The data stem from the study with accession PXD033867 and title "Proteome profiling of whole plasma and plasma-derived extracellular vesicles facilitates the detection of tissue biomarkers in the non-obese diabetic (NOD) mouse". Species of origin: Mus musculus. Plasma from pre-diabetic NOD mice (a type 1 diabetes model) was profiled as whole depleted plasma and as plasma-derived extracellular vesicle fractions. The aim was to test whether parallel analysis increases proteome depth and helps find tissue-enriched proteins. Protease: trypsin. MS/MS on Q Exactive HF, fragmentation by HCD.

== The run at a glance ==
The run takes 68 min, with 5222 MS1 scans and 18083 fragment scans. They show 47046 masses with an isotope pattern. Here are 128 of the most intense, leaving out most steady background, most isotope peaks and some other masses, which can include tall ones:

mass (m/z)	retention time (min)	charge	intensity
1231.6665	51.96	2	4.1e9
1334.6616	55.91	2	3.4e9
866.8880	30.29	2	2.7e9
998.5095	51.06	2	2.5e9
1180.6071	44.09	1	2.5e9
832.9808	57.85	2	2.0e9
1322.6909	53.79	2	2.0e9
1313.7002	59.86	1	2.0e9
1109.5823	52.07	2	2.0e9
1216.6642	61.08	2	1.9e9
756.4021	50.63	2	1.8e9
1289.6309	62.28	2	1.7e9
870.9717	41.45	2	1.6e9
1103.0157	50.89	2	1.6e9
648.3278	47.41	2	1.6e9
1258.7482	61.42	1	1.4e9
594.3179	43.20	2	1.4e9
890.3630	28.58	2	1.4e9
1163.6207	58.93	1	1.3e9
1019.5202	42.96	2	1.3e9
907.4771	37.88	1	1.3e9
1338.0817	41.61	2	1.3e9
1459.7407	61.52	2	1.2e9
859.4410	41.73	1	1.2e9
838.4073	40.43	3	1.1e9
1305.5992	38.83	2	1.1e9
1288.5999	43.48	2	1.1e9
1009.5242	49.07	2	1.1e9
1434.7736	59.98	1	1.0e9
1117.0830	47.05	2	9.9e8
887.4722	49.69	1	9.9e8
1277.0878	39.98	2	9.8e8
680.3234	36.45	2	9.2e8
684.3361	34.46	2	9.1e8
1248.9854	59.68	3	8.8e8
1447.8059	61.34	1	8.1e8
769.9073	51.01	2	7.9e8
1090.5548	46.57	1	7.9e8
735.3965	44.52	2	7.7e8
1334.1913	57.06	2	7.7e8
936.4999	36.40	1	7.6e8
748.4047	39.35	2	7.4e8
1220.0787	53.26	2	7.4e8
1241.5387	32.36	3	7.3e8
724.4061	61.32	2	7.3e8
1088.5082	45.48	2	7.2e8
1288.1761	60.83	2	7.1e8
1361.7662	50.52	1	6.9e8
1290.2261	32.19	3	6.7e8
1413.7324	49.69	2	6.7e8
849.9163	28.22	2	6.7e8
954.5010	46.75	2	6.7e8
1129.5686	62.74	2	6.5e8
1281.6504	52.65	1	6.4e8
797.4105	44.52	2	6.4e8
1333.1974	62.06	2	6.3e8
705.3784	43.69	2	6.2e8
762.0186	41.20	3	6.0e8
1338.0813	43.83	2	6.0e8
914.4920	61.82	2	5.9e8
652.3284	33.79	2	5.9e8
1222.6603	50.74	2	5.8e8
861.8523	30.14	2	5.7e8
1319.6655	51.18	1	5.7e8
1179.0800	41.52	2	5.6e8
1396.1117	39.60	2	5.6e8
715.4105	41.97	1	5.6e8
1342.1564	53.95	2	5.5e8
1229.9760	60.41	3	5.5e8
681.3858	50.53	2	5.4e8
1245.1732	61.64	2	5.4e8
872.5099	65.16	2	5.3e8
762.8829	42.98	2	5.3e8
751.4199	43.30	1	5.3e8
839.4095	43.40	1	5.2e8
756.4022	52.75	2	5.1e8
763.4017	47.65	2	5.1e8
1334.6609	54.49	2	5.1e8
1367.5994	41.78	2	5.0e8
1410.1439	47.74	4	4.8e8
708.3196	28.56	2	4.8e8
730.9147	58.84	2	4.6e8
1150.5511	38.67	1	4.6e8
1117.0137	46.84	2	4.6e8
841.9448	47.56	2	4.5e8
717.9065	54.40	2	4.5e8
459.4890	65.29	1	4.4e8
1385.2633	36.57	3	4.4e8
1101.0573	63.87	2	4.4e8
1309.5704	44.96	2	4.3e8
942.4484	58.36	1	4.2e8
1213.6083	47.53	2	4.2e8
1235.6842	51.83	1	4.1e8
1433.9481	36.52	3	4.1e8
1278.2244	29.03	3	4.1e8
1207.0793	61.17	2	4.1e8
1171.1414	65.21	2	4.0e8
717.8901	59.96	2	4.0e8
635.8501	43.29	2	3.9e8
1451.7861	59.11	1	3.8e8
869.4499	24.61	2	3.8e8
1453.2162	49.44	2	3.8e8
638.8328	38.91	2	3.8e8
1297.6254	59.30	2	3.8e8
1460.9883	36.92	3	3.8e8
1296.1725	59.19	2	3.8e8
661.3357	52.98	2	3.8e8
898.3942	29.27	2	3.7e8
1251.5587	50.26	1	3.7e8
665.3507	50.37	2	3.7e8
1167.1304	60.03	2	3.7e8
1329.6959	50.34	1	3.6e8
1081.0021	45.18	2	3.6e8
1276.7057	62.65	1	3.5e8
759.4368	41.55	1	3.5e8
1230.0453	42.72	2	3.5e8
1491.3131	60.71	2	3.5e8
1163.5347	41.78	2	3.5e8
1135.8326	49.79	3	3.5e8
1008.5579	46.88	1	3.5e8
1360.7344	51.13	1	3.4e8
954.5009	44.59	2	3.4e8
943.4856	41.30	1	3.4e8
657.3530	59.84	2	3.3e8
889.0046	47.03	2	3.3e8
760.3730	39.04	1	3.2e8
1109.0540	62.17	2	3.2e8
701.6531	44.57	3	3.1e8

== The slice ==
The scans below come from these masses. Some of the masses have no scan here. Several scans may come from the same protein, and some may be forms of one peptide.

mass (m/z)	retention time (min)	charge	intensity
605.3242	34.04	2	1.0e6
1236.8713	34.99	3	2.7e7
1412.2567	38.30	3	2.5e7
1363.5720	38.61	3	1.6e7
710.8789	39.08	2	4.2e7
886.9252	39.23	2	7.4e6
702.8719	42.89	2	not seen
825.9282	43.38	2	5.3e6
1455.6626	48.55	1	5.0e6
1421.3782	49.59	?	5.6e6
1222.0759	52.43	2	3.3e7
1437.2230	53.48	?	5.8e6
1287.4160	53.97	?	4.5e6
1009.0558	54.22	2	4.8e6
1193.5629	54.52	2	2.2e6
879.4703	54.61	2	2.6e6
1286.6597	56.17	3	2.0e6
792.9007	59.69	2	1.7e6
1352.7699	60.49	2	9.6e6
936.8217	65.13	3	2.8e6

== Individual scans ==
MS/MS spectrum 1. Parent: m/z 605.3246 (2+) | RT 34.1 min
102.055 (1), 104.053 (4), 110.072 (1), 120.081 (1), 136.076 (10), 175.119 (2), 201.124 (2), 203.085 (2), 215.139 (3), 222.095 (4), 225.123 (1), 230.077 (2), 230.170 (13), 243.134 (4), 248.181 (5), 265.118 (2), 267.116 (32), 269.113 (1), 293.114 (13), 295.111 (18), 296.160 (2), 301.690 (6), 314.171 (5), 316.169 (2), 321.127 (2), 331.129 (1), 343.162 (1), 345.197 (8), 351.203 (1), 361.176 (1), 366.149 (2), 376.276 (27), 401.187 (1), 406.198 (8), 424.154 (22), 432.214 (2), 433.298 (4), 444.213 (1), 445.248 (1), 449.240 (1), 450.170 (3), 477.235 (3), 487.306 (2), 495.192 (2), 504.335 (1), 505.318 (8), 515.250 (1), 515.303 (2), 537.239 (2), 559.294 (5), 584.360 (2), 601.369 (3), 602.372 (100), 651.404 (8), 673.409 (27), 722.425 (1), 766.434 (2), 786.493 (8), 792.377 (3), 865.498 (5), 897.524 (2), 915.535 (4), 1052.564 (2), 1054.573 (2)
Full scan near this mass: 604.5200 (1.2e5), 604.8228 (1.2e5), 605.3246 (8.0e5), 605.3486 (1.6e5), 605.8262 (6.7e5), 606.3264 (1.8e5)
Annotated peaks:
376.276 → y1
505.318 → y2
602.372 → y3
673.409 → y4
786.493 → y5
915.535 → y6
295.111 → b2
424.154 → b3
537.239 → b4
487.306 → y2-H2O
584.360 → y3-H2O
897.524 → y6-H2O
267.116 → a2
215.139 → int(EL-CO)
225.123 → int(EL-H2O)
243.134 → int(EL)
265.118 → int(YE-CO)
293.114 → int(YE)
296.160 → int(ELA-H2O)
314.171 → int(ELA)
406.198 → int(YEL)
477.235 → int(YELA)
102.055 → imm. E
104.053 → imm. M
136.076 → imm. Y
230.170 → tag ion
Best match: MYELAPEK(+229.16)
Reliability: 99%
Alternatives: n/a

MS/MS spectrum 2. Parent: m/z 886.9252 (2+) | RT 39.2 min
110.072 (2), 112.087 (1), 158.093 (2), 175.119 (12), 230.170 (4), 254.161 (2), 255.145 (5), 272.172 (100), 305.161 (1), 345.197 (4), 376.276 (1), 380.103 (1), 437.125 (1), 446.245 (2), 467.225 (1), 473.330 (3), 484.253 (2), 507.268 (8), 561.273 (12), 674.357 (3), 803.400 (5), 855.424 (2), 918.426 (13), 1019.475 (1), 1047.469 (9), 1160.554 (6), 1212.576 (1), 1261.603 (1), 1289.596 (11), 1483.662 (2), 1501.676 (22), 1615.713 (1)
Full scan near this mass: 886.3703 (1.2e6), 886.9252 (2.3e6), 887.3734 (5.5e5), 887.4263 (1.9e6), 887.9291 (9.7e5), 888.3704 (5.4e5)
Annotated peaks:
175.119 → y1
272.172 → y2
484.253 → y4
855.424 → y7
1212.576 → y10
345.197 → b1
446.245 → b2
561.273 → b3
674.357 → b4
803.400 → b5
918.426 → b6
1047.469 → b7
1160.554 → b8
1289.596 → b9
1501.676 → b11
158.093 → y1-NH3
254.161 → y2-H2O
255.145 → y2-NH3
467.225 → y4-NH3
1483.662 → b11-H2O
1019.475 → a7
1261.603 → a9
112.087 → imm. R-NH3
230.170 → tag ion
Best match: (+229.16)-DTDLEDELEPDPR
Reliability: 99%
Alternatives: n/a

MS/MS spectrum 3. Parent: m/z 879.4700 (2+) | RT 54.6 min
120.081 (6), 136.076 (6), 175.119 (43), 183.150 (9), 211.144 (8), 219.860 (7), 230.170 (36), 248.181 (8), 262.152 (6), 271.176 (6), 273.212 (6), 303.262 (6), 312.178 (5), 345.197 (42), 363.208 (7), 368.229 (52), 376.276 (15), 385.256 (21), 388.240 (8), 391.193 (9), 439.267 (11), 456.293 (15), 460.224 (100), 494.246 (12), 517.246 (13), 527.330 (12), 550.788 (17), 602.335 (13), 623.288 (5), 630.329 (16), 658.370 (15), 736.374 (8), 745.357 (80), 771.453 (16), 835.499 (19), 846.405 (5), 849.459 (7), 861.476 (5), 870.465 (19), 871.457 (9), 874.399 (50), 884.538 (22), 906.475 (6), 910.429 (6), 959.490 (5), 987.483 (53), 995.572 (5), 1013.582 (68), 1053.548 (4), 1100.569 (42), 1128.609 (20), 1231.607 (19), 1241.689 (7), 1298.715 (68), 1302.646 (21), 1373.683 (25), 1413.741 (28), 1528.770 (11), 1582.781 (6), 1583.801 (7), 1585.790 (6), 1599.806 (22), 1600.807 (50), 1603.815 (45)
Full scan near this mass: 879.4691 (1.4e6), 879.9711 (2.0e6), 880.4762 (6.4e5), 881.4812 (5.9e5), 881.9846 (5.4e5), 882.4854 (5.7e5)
Annotated peaks:
175.119 → y1
385.256 → y3
456.293 → y4
527.330 → y5
658.370 → y6
771.453 → y7
884.538 → y8
1013.582 → y9
1128.609 → y10
1241.689 → y11
1298.715 → y12
1413.741 → y13
345.197 → b1
460.224 → b2
517.246 → b3
630.329 → b4
745.357 → b5
874.399 → b6
987.483 → b7
1100.569 → b8
1231.607 → b9
1302.646 → b10
1373.683 → b11
271.176 → y2-NH3
368.229 → y3-NH3
439.267 → y4-NH3
995.572 → y9-H2O
602.335 → a4
846.405 → a6
959.490 → a7
870.465 → parent-H2O 2+
183.150 → int(PL-CO)
211.144 → int(PL)
230.170 → tag ion
Best match: (+229.16)-DDGLDEIIMAAPLR
Reliability: 99%
Alternatives: n/a

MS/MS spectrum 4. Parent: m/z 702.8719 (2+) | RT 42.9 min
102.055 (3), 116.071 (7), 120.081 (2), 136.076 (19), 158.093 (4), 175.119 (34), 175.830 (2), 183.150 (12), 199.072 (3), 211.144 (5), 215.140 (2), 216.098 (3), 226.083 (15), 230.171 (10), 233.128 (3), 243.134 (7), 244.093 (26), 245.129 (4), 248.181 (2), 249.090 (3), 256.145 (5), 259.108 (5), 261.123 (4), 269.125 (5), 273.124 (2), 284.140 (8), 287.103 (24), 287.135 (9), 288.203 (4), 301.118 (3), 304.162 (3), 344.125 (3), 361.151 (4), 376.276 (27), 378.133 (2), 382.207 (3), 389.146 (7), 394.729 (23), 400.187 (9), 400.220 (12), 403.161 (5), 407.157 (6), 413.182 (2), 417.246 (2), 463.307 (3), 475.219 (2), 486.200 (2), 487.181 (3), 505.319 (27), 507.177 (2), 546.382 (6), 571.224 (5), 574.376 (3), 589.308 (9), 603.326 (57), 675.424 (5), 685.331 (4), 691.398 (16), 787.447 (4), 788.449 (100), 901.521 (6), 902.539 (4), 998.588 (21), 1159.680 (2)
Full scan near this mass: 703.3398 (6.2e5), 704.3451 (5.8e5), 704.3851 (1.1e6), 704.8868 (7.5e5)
Annotated peaks:
376.276 → y1
505.319 → y2
691.398 → y3
788.449 → y4
394.729 → y4 2+
998.588 → y6
244.093 → b2
407.157 → b3
226.083 → b2-H2O
389.146 → b3-H2O
486.200 → b4-H2O
487.181 → b4-NH3
102.055 → a1
216.098 → a2
183.150 → int(PL-CO)
211.144 → int(PL)
233.128 → int(YP-CO)
256.145 → int(PW-CO)
261.123 → int(YP)
284.140 → int(PW)
413.182 → int(PWE)
136.076 → imm. Y
230.171 → tag ion
Best match: ENYPLPWEK(+229.16)
Reliability: 99%
Alternatives: n/a

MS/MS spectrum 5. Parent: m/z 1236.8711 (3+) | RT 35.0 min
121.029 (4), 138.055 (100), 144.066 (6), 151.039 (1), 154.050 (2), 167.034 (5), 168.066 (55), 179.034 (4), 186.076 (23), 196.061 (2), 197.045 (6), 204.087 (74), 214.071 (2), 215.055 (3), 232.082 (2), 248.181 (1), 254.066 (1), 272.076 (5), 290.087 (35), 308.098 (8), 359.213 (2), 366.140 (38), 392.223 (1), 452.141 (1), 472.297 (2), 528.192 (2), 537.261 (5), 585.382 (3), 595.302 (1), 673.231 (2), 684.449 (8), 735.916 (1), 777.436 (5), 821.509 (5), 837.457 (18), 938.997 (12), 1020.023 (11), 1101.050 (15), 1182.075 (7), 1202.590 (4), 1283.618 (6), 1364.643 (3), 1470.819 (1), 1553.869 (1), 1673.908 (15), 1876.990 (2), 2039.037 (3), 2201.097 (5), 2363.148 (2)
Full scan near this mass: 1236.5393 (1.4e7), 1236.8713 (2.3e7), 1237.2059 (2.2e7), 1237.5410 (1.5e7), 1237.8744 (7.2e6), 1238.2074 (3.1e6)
Annotated peaks:
359.213 → b1
472.297 → b2
585.382 → b3
684.449 → b4
821.509 → b5
138.055 → HexNAc fragment oxonium
144.066 → HexNAc fragment oxonium
168.066 → HexNAc-2H2O oxonium
186.076 → HexNAc-H2O oxonium
204.087 → HexNAc oxonium
290.087 → NeuGc-H2O oxonium
308.098 → NeuGc oxonium
366.140 → HexHexNAc oxonium
528.192 → Hex2HexNAc oxonium
735.916 → Y0 2+
837.457 → Y1 2+
938.997 → Y2 2+
1020.023 → Y3 2+
1101.050 → Y4 2+
1182.075 → Y5 2+
1470.819 → Y0
1673.908 → Y1
1876.990 → Y2
2039.037 → Y3
2201.097 → Y4
2363.148 → Y5
Best match: (+229.16)-EILVHPN(+2236.76)YTR selected as M+1
Reliability: 90%
Alternatives: n/a

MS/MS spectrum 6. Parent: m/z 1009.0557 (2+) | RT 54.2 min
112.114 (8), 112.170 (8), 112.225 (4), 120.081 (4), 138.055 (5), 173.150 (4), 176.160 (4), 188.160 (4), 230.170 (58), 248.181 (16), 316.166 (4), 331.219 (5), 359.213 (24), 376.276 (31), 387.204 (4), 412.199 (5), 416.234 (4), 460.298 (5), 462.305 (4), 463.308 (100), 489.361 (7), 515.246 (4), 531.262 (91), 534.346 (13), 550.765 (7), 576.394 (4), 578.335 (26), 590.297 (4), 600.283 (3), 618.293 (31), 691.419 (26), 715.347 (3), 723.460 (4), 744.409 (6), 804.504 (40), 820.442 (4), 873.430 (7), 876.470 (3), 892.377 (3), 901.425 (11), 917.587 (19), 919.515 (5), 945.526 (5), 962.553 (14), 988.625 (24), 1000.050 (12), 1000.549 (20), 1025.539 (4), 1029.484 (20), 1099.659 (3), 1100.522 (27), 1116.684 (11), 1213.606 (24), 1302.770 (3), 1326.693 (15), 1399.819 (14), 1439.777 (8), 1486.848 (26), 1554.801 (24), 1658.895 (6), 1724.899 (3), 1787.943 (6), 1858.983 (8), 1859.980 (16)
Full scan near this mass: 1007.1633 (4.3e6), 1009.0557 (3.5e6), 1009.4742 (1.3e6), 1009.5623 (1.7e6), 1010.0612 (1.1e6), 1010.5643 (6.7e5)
Annotated peaks:
376.276 → y1
463.308 → y2
578.335 → y3
691.419 → y4
804.504 → y5
917.587 → y6
988.625 → y7
1116.684 → y8
1302.770 → y9
1399.819 → y10
1486.848 → y11
1658.895 → y13
359.213 → b1
416.234 → b2
531.262 → b3
618.293 → b4
715.347 → b5
901.425 → b6
1029.484 → b7
1100.522 → b8
1213.606 → b9
1326.693 → b10
1439.777 → b11
1554.801 → b12
1099.659 → y8-NH3
600.283 → b4-H2O
331.219 → a1
590.297 → a4
873.430 → a6
1000.050 → parent-H2O 2+
1000.549 → parent-NH3 2+
412.199 → int(PWQ)
230.170 → tag ion
Best match: (+229.16)-Q(+0.98)GDSPWQAILLDSK(+229.16)
Reliability: 99%
Alternatives: n/a

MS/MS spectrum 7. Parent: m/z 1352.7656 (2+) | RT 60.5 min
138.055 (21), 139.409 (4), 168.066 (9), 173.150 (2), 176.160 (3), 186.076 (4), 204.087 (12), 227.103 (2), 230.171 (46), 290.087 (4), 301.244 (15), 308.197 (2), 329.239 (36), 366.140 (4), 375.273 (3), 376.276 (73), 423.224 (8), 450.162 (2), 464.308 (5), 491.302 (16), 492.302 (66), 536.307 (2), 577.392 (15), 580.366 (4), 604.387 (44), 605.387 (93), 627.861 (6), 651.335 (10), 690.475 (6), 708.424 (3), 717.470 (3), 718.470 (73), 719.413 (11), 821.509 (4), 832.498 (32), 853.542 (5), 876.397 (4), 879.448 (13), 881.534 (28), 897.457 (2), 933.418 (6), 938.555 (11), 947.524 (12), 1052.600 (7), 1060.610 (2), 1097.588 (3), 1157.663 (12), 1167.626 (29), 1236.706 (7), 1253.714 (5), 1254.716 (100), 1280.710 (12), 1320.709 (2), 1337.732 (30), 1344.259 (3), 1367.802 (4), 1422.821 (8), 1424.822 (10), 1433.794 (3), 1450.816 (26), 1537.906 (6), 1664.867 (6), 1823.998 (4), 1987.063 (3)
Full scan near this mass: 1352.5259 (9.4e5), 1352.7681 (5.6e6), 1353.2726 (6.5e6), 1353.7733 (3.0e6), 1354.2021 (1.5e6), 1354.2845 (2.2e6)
Annotated peaks:
376.276 → y1
491.302 → y2
604.387 → y3
719.413 → y4
832.498 → y5
947.524 → y6
1060.610 → y7
1157.663 → y8
1254.716 → y9
1367.802 → y10
1424.822 → y11
1537.906 → y12
1823.998 → y15
1987.063 → y16
329.239 → b1
492.302 → b2
605.387 → b3
718.470 → b4
881.534 → b5
938.555 → b6
1052.600 → b7
1167.626 → b8
1280.710 → b9
1337.732 → b10
1450.816 → b11
1236.706 → y9-H2O
1320.709 → b10-NH3
1433.794 → b11-NH3
301.244 → a1
464.308 → a2
577.392 → a3
690.475 → a4
853.542 → a5
1422.821 → a11
1344.259 → parent-NH3 2+
308.197 → int(LPP)
423.224 → int(PPID)
450.162 → int(YGND)
536.307 → int(PPIDL)
651.335 → int(PPIDLD)
230.171 → tag ion
Best match: (+229.16)-VYIIYGNDLGLPPIDLDLDK(+229.16)
Reliability: 99%
Alternatives: n/a

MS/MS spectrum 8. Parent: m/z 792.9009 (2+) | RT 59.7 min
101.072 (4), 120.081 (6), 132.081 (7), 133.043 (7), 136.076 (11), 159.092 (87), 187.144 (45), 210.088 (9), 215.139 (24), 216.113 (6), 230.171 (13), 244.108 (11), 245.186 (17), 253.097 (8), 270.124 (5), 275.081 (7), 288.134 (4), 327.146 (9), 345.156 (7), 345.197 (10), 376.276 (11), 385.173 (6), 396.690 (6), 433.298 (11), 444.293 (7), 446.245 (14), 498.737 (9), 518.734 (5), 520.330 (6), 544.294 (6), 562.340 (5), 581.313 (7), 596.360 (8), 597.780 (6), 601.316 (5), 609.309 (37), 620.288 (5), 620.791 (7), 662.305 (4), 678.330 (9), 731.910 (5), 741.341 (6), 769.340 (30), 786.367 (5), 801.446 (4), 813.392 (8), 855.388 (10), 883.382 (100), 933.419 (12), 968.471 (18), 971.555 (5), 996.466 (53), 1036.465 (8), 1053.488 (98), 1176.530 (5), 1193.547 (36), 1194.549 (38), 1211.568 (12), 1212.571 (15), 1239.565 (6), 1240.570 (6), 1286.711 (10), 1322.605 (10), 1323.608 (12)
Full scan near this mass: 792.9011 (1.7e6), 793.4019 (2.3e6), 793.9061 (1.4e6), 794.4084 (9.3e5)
Annotated peaks:
245.186 → y2
345.197 → b1
446.245 → b2
609.309 → b3
769.340 → b4
883.382 → b5
996.466 → b6
1053.488 → b7
1239.565 → b8
1036.465 → b7-NH3
1322.605 → b9-H2O
581.313 → a3
741.341 → a4
855.388 → a5
968.471 → a6
1211.568 → a8
187.144 → int(TL-CO)
215.139 → int(TL)
216.113 → int(GW-CO)
244.108 → int(GW)
270.124 → int(WT-H2O)
275.081 → int(C(+57.02)N)
288.134 → int(WT)
327.146 → int(GWT-H2O)
345.156 → int(GWT)
133.043 → imm. C(cam)
136.076 → imm. Y
159.092 → imm. W
230.171 → tag ion
1212.571 → a8 13C
1240.570 → b8 13C
1323.608 → b9-H2O 13C
Best match: (+229.16)-DTYC(+57.02)NLGWTLL
Reliability: 99%
Alternatives: n/a

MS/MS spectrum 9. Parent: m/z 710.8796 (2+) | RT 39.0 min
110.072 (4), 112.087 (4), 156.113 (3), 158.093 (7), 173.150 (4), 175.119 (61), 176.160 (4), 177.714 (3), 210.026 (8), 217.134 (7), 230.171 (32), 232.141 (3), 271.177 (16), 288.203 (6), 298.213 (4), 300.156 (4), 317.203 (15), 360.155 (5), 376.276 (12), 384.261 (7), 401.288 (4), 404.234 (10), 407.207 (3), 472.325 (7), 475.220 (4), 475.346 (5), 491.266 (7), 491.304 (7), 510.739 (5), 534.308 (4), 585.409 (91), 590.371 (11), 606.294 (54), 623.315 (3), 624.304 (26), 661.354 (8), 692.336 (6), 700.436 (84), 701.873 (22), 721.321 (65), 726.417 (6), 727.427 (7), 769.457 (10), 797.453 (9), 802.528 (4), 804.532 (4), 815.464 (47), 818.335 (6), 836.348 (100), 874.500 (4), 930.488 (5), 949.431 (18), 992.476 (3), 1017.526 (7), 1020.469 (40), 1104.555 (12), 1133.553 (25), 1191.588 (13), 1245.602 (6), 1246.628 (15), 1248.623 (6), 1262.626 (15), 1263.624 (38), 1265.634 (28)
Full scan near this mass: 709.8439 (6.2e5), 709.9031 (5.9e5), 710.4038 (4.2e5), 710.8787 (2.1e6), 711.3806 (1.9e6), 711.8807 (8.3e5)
Annotated peaks:
175.119 → y1
288.203 → y2
401.288 → y3
472.325 → y4
585.409 → y5
700.436 → y6
815.464 → y7
930.488 → y8
1017.526 → y9
1104.555 → y10
317.203 → b1
404.234 → b2
491.266 → b3
606.294 → b4
721.321 → b5
836.348 → b6
949.431 → b7
1020.469 → b8
1133.553 → b9
1246.628 → b10
158.093 → y1-NH3
271.177 → y2-NH3
384.261 → y3-NH3
797.453 → y7-H2O
818.335 → b6-H2O
992.476 → a8
701.873 → parent-H2O 2+
298.213 → int(IAL)
300.156 → int(DIA)
112.087 → imm. R-NH3
230.171 → tag ion
Best match: (+229.16)-SSSDN(+0.98)DIALLR
Reliability: 99%
Alternatives: n/a

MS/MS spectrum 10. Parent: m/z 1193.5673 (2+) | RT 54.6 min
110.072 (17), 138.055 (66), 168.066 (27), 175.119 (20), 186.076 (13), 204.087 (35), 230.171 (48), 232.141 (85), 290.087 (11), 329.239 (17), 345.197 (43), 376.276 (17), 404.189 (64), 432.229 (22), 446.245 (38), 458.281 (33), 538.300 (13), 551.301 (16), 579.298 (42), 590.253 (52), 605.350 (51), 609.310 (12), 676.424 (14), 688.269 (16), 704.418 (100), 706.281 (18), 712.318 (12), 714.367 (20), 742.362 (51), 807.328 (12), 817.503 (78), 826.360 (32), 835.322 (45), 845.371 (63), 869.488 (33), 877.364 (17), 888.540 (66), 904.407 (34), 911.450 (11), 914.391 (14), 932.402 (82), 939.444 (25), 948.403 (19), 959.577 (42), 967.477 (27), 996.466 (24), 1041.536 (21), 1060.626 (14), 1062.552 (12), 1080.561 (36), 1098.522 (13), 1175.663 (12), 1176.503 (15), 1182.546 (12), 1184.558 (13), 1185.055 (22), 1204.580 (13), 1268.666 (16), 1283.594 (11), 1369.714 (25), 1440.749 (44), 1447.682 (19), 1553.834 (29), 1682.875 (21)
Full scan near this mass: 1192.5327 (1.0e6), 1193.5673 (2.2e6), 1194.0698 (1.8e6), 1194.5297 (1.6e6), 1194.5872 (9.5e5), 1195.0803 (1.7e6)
Compared with scan 8, the neutral mass is about 801.33 Da heavier. Shared peaks include that scan's b1, b2 and b3.
Annotated peaks:
175.119 → y1
232.141 → y2
404.189 → y4
590.253 → y6
877.364 → y9
1204.580 → y12
1447.682 → y14
345.197 → b1
446.245 → b2
609.310 → b3
712.318 → b4
826.360 → b5
939.444 → b6
996.466 → b7
1182.546 → b8
1283.594 → b9
911.450 → a6
1184.558 → parent-H2O 2+
1185.055 → parent-NH3 2+
230.171 → tag ion
Best match: (+229.16)-DTYCNLGWTLLATDADGDGR
Reliability: 99%
Alternatives: n/a

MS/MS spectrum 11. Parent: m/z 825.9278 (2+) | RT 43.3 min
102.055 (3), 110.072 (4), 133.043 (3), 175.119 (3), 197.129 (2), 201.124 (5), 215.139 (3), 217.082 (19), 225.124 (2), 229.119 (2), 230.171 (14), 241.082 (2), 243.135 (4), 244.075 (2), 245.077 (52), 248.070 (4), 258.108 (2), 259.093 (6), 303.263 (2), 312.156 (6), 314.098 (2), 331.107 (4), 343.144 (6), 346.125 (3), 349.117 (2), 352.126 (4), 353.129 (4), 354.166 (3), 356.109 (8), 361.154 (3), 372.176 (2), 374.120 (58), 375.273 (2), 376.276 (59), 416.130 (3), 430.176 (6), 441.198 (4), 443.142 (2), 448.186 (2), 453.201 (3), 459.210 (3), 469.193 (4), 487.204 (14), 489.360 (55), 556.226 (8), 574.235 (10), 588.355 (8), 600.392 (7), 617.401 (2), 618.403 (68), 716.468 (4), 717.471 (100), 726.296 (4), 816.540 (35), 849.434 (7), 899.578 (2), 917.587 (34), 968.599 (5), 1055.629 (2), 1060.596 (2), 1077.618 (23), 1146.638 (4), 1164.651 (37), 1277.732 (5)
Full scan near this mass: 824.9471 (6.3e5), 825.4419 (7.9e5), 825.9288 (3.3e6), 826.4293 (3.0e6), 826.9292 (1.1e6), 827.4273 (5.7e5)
Annotated peaks:
376.276 → y1
489.360 → y2
618.403 → y3
717.471 → y4
816.540 → y5
917.587 → y6
1077.618 → y7
1164.651 → y8
1277.732 → y9
245.077 → b2
374.120 → b3
487.204 → b4
574.235 → b5
600.392 → y3-H2O
899.578 → y6-H2O
1060.596 → y7-NH3
1146.638 → y8-H2O
356.109 → b3-H2O
469.193 → b4-H2O
556.226 → b5-H2O
217.082 → a2
346.125 → a3
459.210 → a4
201.124 → int(LS)
215.139 → int(EL-CO)
225.124 → int(EL-H2O)
229.119 → int(VE)
241.082 → int(EE-H2O)
243.135 → int(EL)
248.070 → int(SC(+57.02))
259.093 → int(EE)
331.107 → int(SC(+57.02)T-H2O)
343.144 → int(LSC(+57.02)-H2O)
349.117 → int(SC(+57.02)T)
354.166 → int(EEL-H2O)
361.154 → int(LSC(+57.02))
372.176 → int(EEL)
448.186 → int(SC(+57.02)TV)
102.055 → imm. E
133.043 → imm. C(cam)
230.171 → tag ion
Best match: DEELSC(+57.02)TVVELK(+229.16)
Reliability: 99%
Alternatives: n/a

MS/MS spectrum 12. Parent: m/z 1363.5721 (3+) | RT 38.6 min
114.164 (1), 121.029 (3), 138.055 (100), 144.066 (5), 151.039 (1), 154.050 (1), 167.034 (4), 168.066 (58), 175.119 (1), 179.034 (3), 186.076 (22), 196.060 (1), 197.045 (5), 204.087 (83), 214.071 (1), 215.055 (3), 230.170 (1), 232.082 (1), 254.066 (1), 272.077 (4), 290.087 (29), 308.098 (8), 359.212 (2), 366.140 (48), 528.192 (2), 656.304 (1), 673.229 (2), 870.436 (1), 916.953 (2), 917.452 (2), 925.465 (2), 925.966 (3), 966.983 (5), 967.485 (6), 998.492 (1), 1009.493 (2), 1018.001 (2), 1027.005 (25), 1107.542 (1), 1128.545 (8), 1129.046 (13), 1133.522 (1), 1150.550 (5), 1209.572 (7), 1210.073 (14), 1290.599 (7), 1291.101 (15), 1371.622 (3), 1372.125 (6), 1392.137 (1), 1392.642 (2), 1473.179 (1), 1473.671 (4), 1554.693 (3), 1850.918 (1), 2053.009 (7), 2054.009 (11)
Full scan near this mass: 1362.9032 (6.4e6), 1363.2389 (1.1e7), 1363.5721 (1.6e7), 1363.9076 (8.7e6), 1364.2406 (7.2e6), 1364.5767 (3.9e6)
Annotated peaks:
175.119 → y1
359.212 → b1
656.304 → b3
870.436 → b5
998.492 → b6
138.055 → HexNAc fragment oxonium
144.066 → HexNAc fragment oxonium
168.066 → HexNAc-2H2O oxonium
186.076 → HexNAc-H2O oxonium
204.087 → HexNAc oxonium
290.087 → NeuGc-H2O oxonium
308.098 → NeuGc oxonium
366.140 → HexHexNAc oxonium
528.192 → Hex2HexNAc oxonium
925.465 → Y0 2+
1027.005 → Y1 2+
1128.545 → Y2 2+
1209.572 → Y3 2+
1290.599 → Y4 2+
1371.622 → Y5 2+
2053.009 → Y1
230.170 → tag ion
925.966 → Y0 2+ 13C
1129.046 → Y2 2+ 13C
1210.073 → Y3 2+ 13C
1291.101 → Y4 2+ 13C
1372.125 → Y5 2+ 13C
2054.009 → Y1 13C
Best match: (+229.16)-EC(+57.02)HTIQN(+2236.76)YTLWR selected as M+2
Reliability: 90%
Alternatives: n/a

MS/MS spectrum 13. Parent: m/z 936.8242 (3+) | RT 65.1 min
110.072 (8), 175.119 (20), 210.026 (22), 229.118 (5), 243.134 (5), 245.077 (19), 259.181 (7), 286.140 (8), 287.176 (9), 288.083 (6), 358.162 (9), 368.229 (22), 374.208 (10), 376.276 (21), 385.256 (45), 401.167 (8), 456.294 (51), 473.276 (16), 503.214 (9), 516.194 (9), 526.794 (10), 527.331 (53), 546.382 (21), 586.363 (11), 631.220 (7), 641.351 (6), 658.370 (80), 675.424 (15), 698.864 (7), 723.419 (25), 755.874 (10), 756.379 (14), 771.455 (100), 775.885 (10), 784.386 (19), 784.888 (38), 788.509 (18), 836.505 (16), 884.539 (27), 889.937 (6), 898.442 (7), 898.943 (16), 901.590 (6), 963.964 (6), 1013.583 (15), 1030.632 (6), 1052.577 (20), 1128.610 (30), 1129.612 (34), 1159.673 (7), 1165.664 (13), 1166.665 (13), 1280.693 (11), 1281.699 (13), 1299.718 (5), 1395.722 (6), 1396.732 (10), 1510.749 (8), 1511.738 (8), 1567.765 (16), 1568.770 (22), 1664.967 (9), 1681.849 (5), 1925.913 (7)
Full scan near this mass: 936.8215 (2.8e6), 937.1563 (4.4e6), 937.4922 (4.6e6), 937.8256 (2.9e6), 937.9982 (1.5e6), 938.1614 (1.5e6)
Relative to scan 3, the neutral mass is about 1050.53 Da heavier. Shared peaks include scan 3's y3, y4, y5, y6, y7, y8, y9 and y10. Shifted by that mass: that scan's b1 to 1395.722 (b11 here), b2 to 1510.749 (b12 here), b3 to 1567.765 (b13 here).
Annotated peaks:
175.119 → y1
385.256 → y3
456.294 → y4
527.331 → y5
658.370 → y6
771.455 → y7
884.539 → y8
1013.583 → y9
1128.610 → y10
586.363 → b4
723.419 → b5
836.505 → b6
1052.577 → b8
526.794 → b8 2+
1165.664 → b9
1280.693 → b10
1395.722 → b11
1510.749 → b12
755.874 → b12 2+
1567.765 → b13
784.386 → b13 2+
898.442 → b15 2+
368.229 → y3-NH3
641.351 → y6-NH3
1281.699 → y12-NH3
1396.732 → y13-NH3
698.864 → y13-NH3 2+
1511.738 → y14-NH3
756.379 → y14-NH3 2+
229.118 → int(DL)
243.134 → int(EI)
245.077 → int(DE)
286.140 → int(DGL)
288.083 → int(DDG)
110.072 → imm. H
1129.612 → y10 13C
1166.665 → b9 13C
1568.770 → b13 13C
Best match: (+229.16)-GSVLHLTDLDDDGLDEIIMAAPLR
Reliability: 99%
Alternatives: n/a

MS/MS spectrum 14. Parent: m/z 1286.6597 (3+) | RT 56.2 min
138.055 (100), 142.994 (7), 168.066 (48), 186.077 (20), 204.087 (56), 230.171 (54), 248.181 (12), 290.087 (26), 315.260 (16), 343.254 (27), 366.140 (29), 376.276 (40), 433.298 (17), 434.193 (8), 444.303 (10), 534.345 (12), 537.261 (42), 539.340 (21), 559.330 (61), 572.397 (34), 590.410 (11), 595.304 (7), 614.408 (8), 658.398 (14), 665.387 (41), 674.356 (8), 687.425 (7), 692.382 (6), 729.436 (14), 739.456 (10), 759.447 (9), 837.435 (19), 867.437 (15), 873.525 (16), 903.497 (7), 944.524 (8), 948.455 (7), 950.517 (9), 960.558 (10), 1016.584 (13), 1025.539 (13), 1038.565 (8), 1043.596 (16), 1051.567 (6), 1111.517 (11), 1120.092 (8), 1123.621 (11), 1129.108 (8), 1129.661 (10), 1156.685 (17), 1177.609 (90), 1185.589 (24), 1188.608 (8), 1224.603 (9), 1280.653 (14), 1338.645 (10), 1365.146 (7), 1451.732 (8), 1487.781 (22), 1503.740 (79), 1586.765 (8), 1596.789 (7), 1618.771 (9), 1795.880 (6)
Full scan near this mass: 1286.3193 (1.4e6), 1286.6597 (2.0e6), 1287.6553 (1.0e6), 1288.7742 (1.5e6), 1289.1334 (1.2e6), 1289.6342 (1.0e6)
Annotated peaks:
376.276 → y1
433.298 → y2
534.345 → y3
665.387 → y4
837.435 → y6
950.517 → y7
1051.567 → y8
1503.740 → y12
1618.771 → y13
1185.589 → y19 2+
343.254 → b1
444.303 → b2
559.330 → b3
658.398 → b4
759.447 → b5
903.497 → b7
1016.584 → b8
1129.661 → b9
1487.781 → b13
1038.565 → b18 2+
1120.092 → b19 2+
1177.609 → b20 2+
1596.789 → b28 2+
315.260 → a1
1280.653 → parent-NH3 3+
230.171 → tag ion
Best match: (+229.16)-ITDVTSGLLGGEDGRVYIYN(+0.98)GMYTTLGDMTGK(+229.16) selected as M+1
Reliability: 90%
Alternatives: n/a

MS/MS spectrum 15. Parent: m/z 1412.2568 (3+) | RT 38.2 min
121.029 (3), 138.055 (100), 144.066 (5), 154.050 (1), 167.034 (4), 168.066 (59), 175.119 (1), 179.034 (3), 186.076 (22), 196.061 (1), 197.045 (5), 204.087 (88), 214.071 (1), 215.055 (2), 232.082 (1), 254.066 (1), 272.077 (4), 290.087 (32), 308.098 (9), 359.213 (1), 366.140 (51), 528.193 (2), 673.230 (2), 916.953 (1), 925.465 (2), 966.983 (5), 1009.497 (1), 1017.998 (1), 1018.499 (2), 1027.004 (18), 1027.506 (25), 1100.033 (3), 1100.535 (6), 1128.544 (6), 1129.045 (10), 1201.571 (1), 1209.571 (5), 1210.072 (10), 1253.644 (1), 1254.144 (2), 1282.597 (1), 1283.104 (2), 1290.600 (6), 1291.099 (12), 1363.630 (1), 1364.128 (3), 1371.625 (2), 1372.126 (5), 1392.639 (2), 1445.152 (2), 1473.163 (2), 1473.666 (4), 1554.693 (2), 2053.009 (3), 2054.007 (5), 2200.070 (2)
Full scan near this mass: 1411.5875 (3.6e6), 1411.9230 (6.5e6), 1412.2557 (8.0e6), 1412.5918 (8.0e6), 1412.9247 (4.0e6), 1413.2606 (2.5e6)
Annotated peaks: nothing assigned
Best match: unidentified

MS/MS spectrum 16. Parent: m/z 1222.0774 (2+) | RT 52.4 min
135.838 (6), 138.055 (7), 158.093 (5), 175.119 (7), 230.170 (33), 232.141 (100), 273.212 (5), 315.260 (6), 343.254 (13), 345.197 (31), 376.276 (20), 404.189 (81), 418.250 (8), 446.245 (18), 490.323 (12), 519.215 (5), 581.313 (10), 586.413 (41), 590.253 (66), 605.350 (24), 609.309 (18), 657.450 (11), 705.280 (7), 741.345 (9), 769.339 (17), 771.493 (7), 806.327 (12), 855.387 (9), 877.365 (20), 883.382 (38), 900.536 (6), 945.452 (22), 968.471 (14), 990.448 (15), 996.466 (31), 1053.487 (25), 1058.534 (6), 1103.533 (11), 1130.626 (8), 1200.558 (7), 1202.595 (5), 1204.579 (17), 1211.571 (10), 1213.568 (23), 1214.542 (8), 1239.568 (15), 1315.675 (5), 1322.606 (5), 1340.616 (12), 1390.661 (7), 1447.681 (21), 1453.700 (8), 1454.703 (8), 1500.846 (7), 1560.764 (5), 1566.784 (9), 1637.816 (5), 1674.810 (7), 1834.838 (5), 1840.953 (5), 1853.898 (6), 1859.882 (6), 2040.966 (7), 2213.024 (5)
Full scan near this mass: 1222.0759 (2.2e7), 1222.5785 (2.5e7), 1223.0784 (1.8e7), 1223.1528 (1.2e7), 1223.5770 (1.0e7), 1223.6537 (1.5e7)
Compared with scan 10, the neutral mass is about 57.02 Da heavier. The peaks in common include that scan's b3, y1, y2, y4, y6, y9, y12 and y14. Moved by the same mass: scan 10's b4 to 769.339, b5 to 883.382, b6 to 996.466, b7 to 1053.487, b8 to 1239.568.
Annotated peaks:
175.119 → y1
232.141 → y2
404.189 → y4
519.215 → y5
590.253 → y6
705.280 → y7
806.327 → y8
877.365 → y9
990.448 → y10
1103.533 → y11
1204.579 → y12
1390.661 → y13
1447.681 → y14
1560.764 → y15
1674.810 → y16
1834.838 → y17
345.197 → b1
446.245 → b2
609.309 → b3
769.339 → b4
883.382 → b5
996.466 → b6
1053.487 → b7
1239.568 → b8
1340.616 → b9
1453.700 → b10
1566.784 → b11
1637.816 → b12
1853.898 → b14
158.093 → y1-NH3
1322.606 → b9-H2O
418.250 → a2
581.313 → a3
741.345 → a4
855.387 → a5
968.471 → a6
1211.571 → a8
1213.568 → parent-NH3 2+
230.170 → tag ion
1454.703 → b10 13C
Best match: (+229.16)-DTYC(+57.02)NLGWTLLATDADGDGR
Reliability: 99%
Alternatives: n/a

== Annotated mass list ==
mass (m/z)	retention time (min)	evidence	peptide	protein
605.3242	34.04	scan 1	MYELAPEK(+229.16)	Gpld1
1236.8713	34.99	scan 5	(+229.16)-EILVHPN(+2236.76)YTR selected as M+1	Proc
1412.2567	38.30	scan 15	no label	-
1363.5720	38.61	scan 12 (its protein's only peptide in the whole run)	(+229.16)-EC(+57.02)HTIQN(+2236.76)YTLWR selected as M+2	Ctsz (rests on one peptide)
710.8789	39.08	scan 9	(+229.16)-SSSDN(+0.98)DIALLR	Proc
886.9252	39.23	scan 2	(+229.16)-DTDLEDELEPDPR	Proc
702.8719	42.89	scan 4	ENYPLPWEK(+229.16)	Gpld1
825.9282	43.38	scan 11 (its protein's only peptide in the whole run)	DEELSC(+57.02)TVVELK(+229.16)	Serpina3c (or a close relative) (rests on one peptide)
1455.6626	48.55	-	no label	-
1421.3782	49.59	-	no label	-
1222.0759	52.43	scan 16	(+229.16)-DTYC(+57.02)NLGWTLLATDADGDGR	Gpld1
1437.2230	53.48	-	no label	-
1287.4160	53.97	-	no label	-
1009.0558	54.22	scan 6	(+229.16)-Q(+0.98)GDSPWQAILLDSK(+229.16)	Proc
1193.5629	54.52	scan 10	(+229.16)-DTYCNLGWTLLATDADGDGR	Gpld1
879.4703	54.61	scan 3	(+229.16)-DDGLDEIIMAAPLR	Gpld1
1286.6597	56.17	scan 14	(+229.16)-ITDVTSGLLGGEDGRVYIYN(+0.98)GMYTTLGDMTGK(+229.16) selected as M+1	Gpld1
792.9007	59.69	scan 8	(+229.16)-DTYC(+57.02)NLGWTLL	Gpld1
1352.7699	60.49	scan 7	(+229.16)-VYIIYGNDLGLPPIDLDLDK(+229.16)	Gpld1 (or a close relative)
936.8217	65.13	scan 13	(+229.16)-GSVLHLTDLDDDGLDEIIMAAPLR	Gpld1

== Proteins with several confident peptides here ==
- Scans 1, 3, 4, 7, 8, 10, 13, 14 and 16: 8 peptides of Phosphatidylinositol-glycan-specific phospholipase D (Gpld1, O70362). These scans cover residues 102-110, 413-432, 503-522, 690-697 and 716-771 of its 837 residues. 1 of the peptides could also come from a close relative.
- Scans 2, 5, 6 and 9: 4 peptides of Vitamin K-dependent protein C (Proc, P33587). These scans cover residues 199-211, 220-233 and 284-304 of its 460 residues.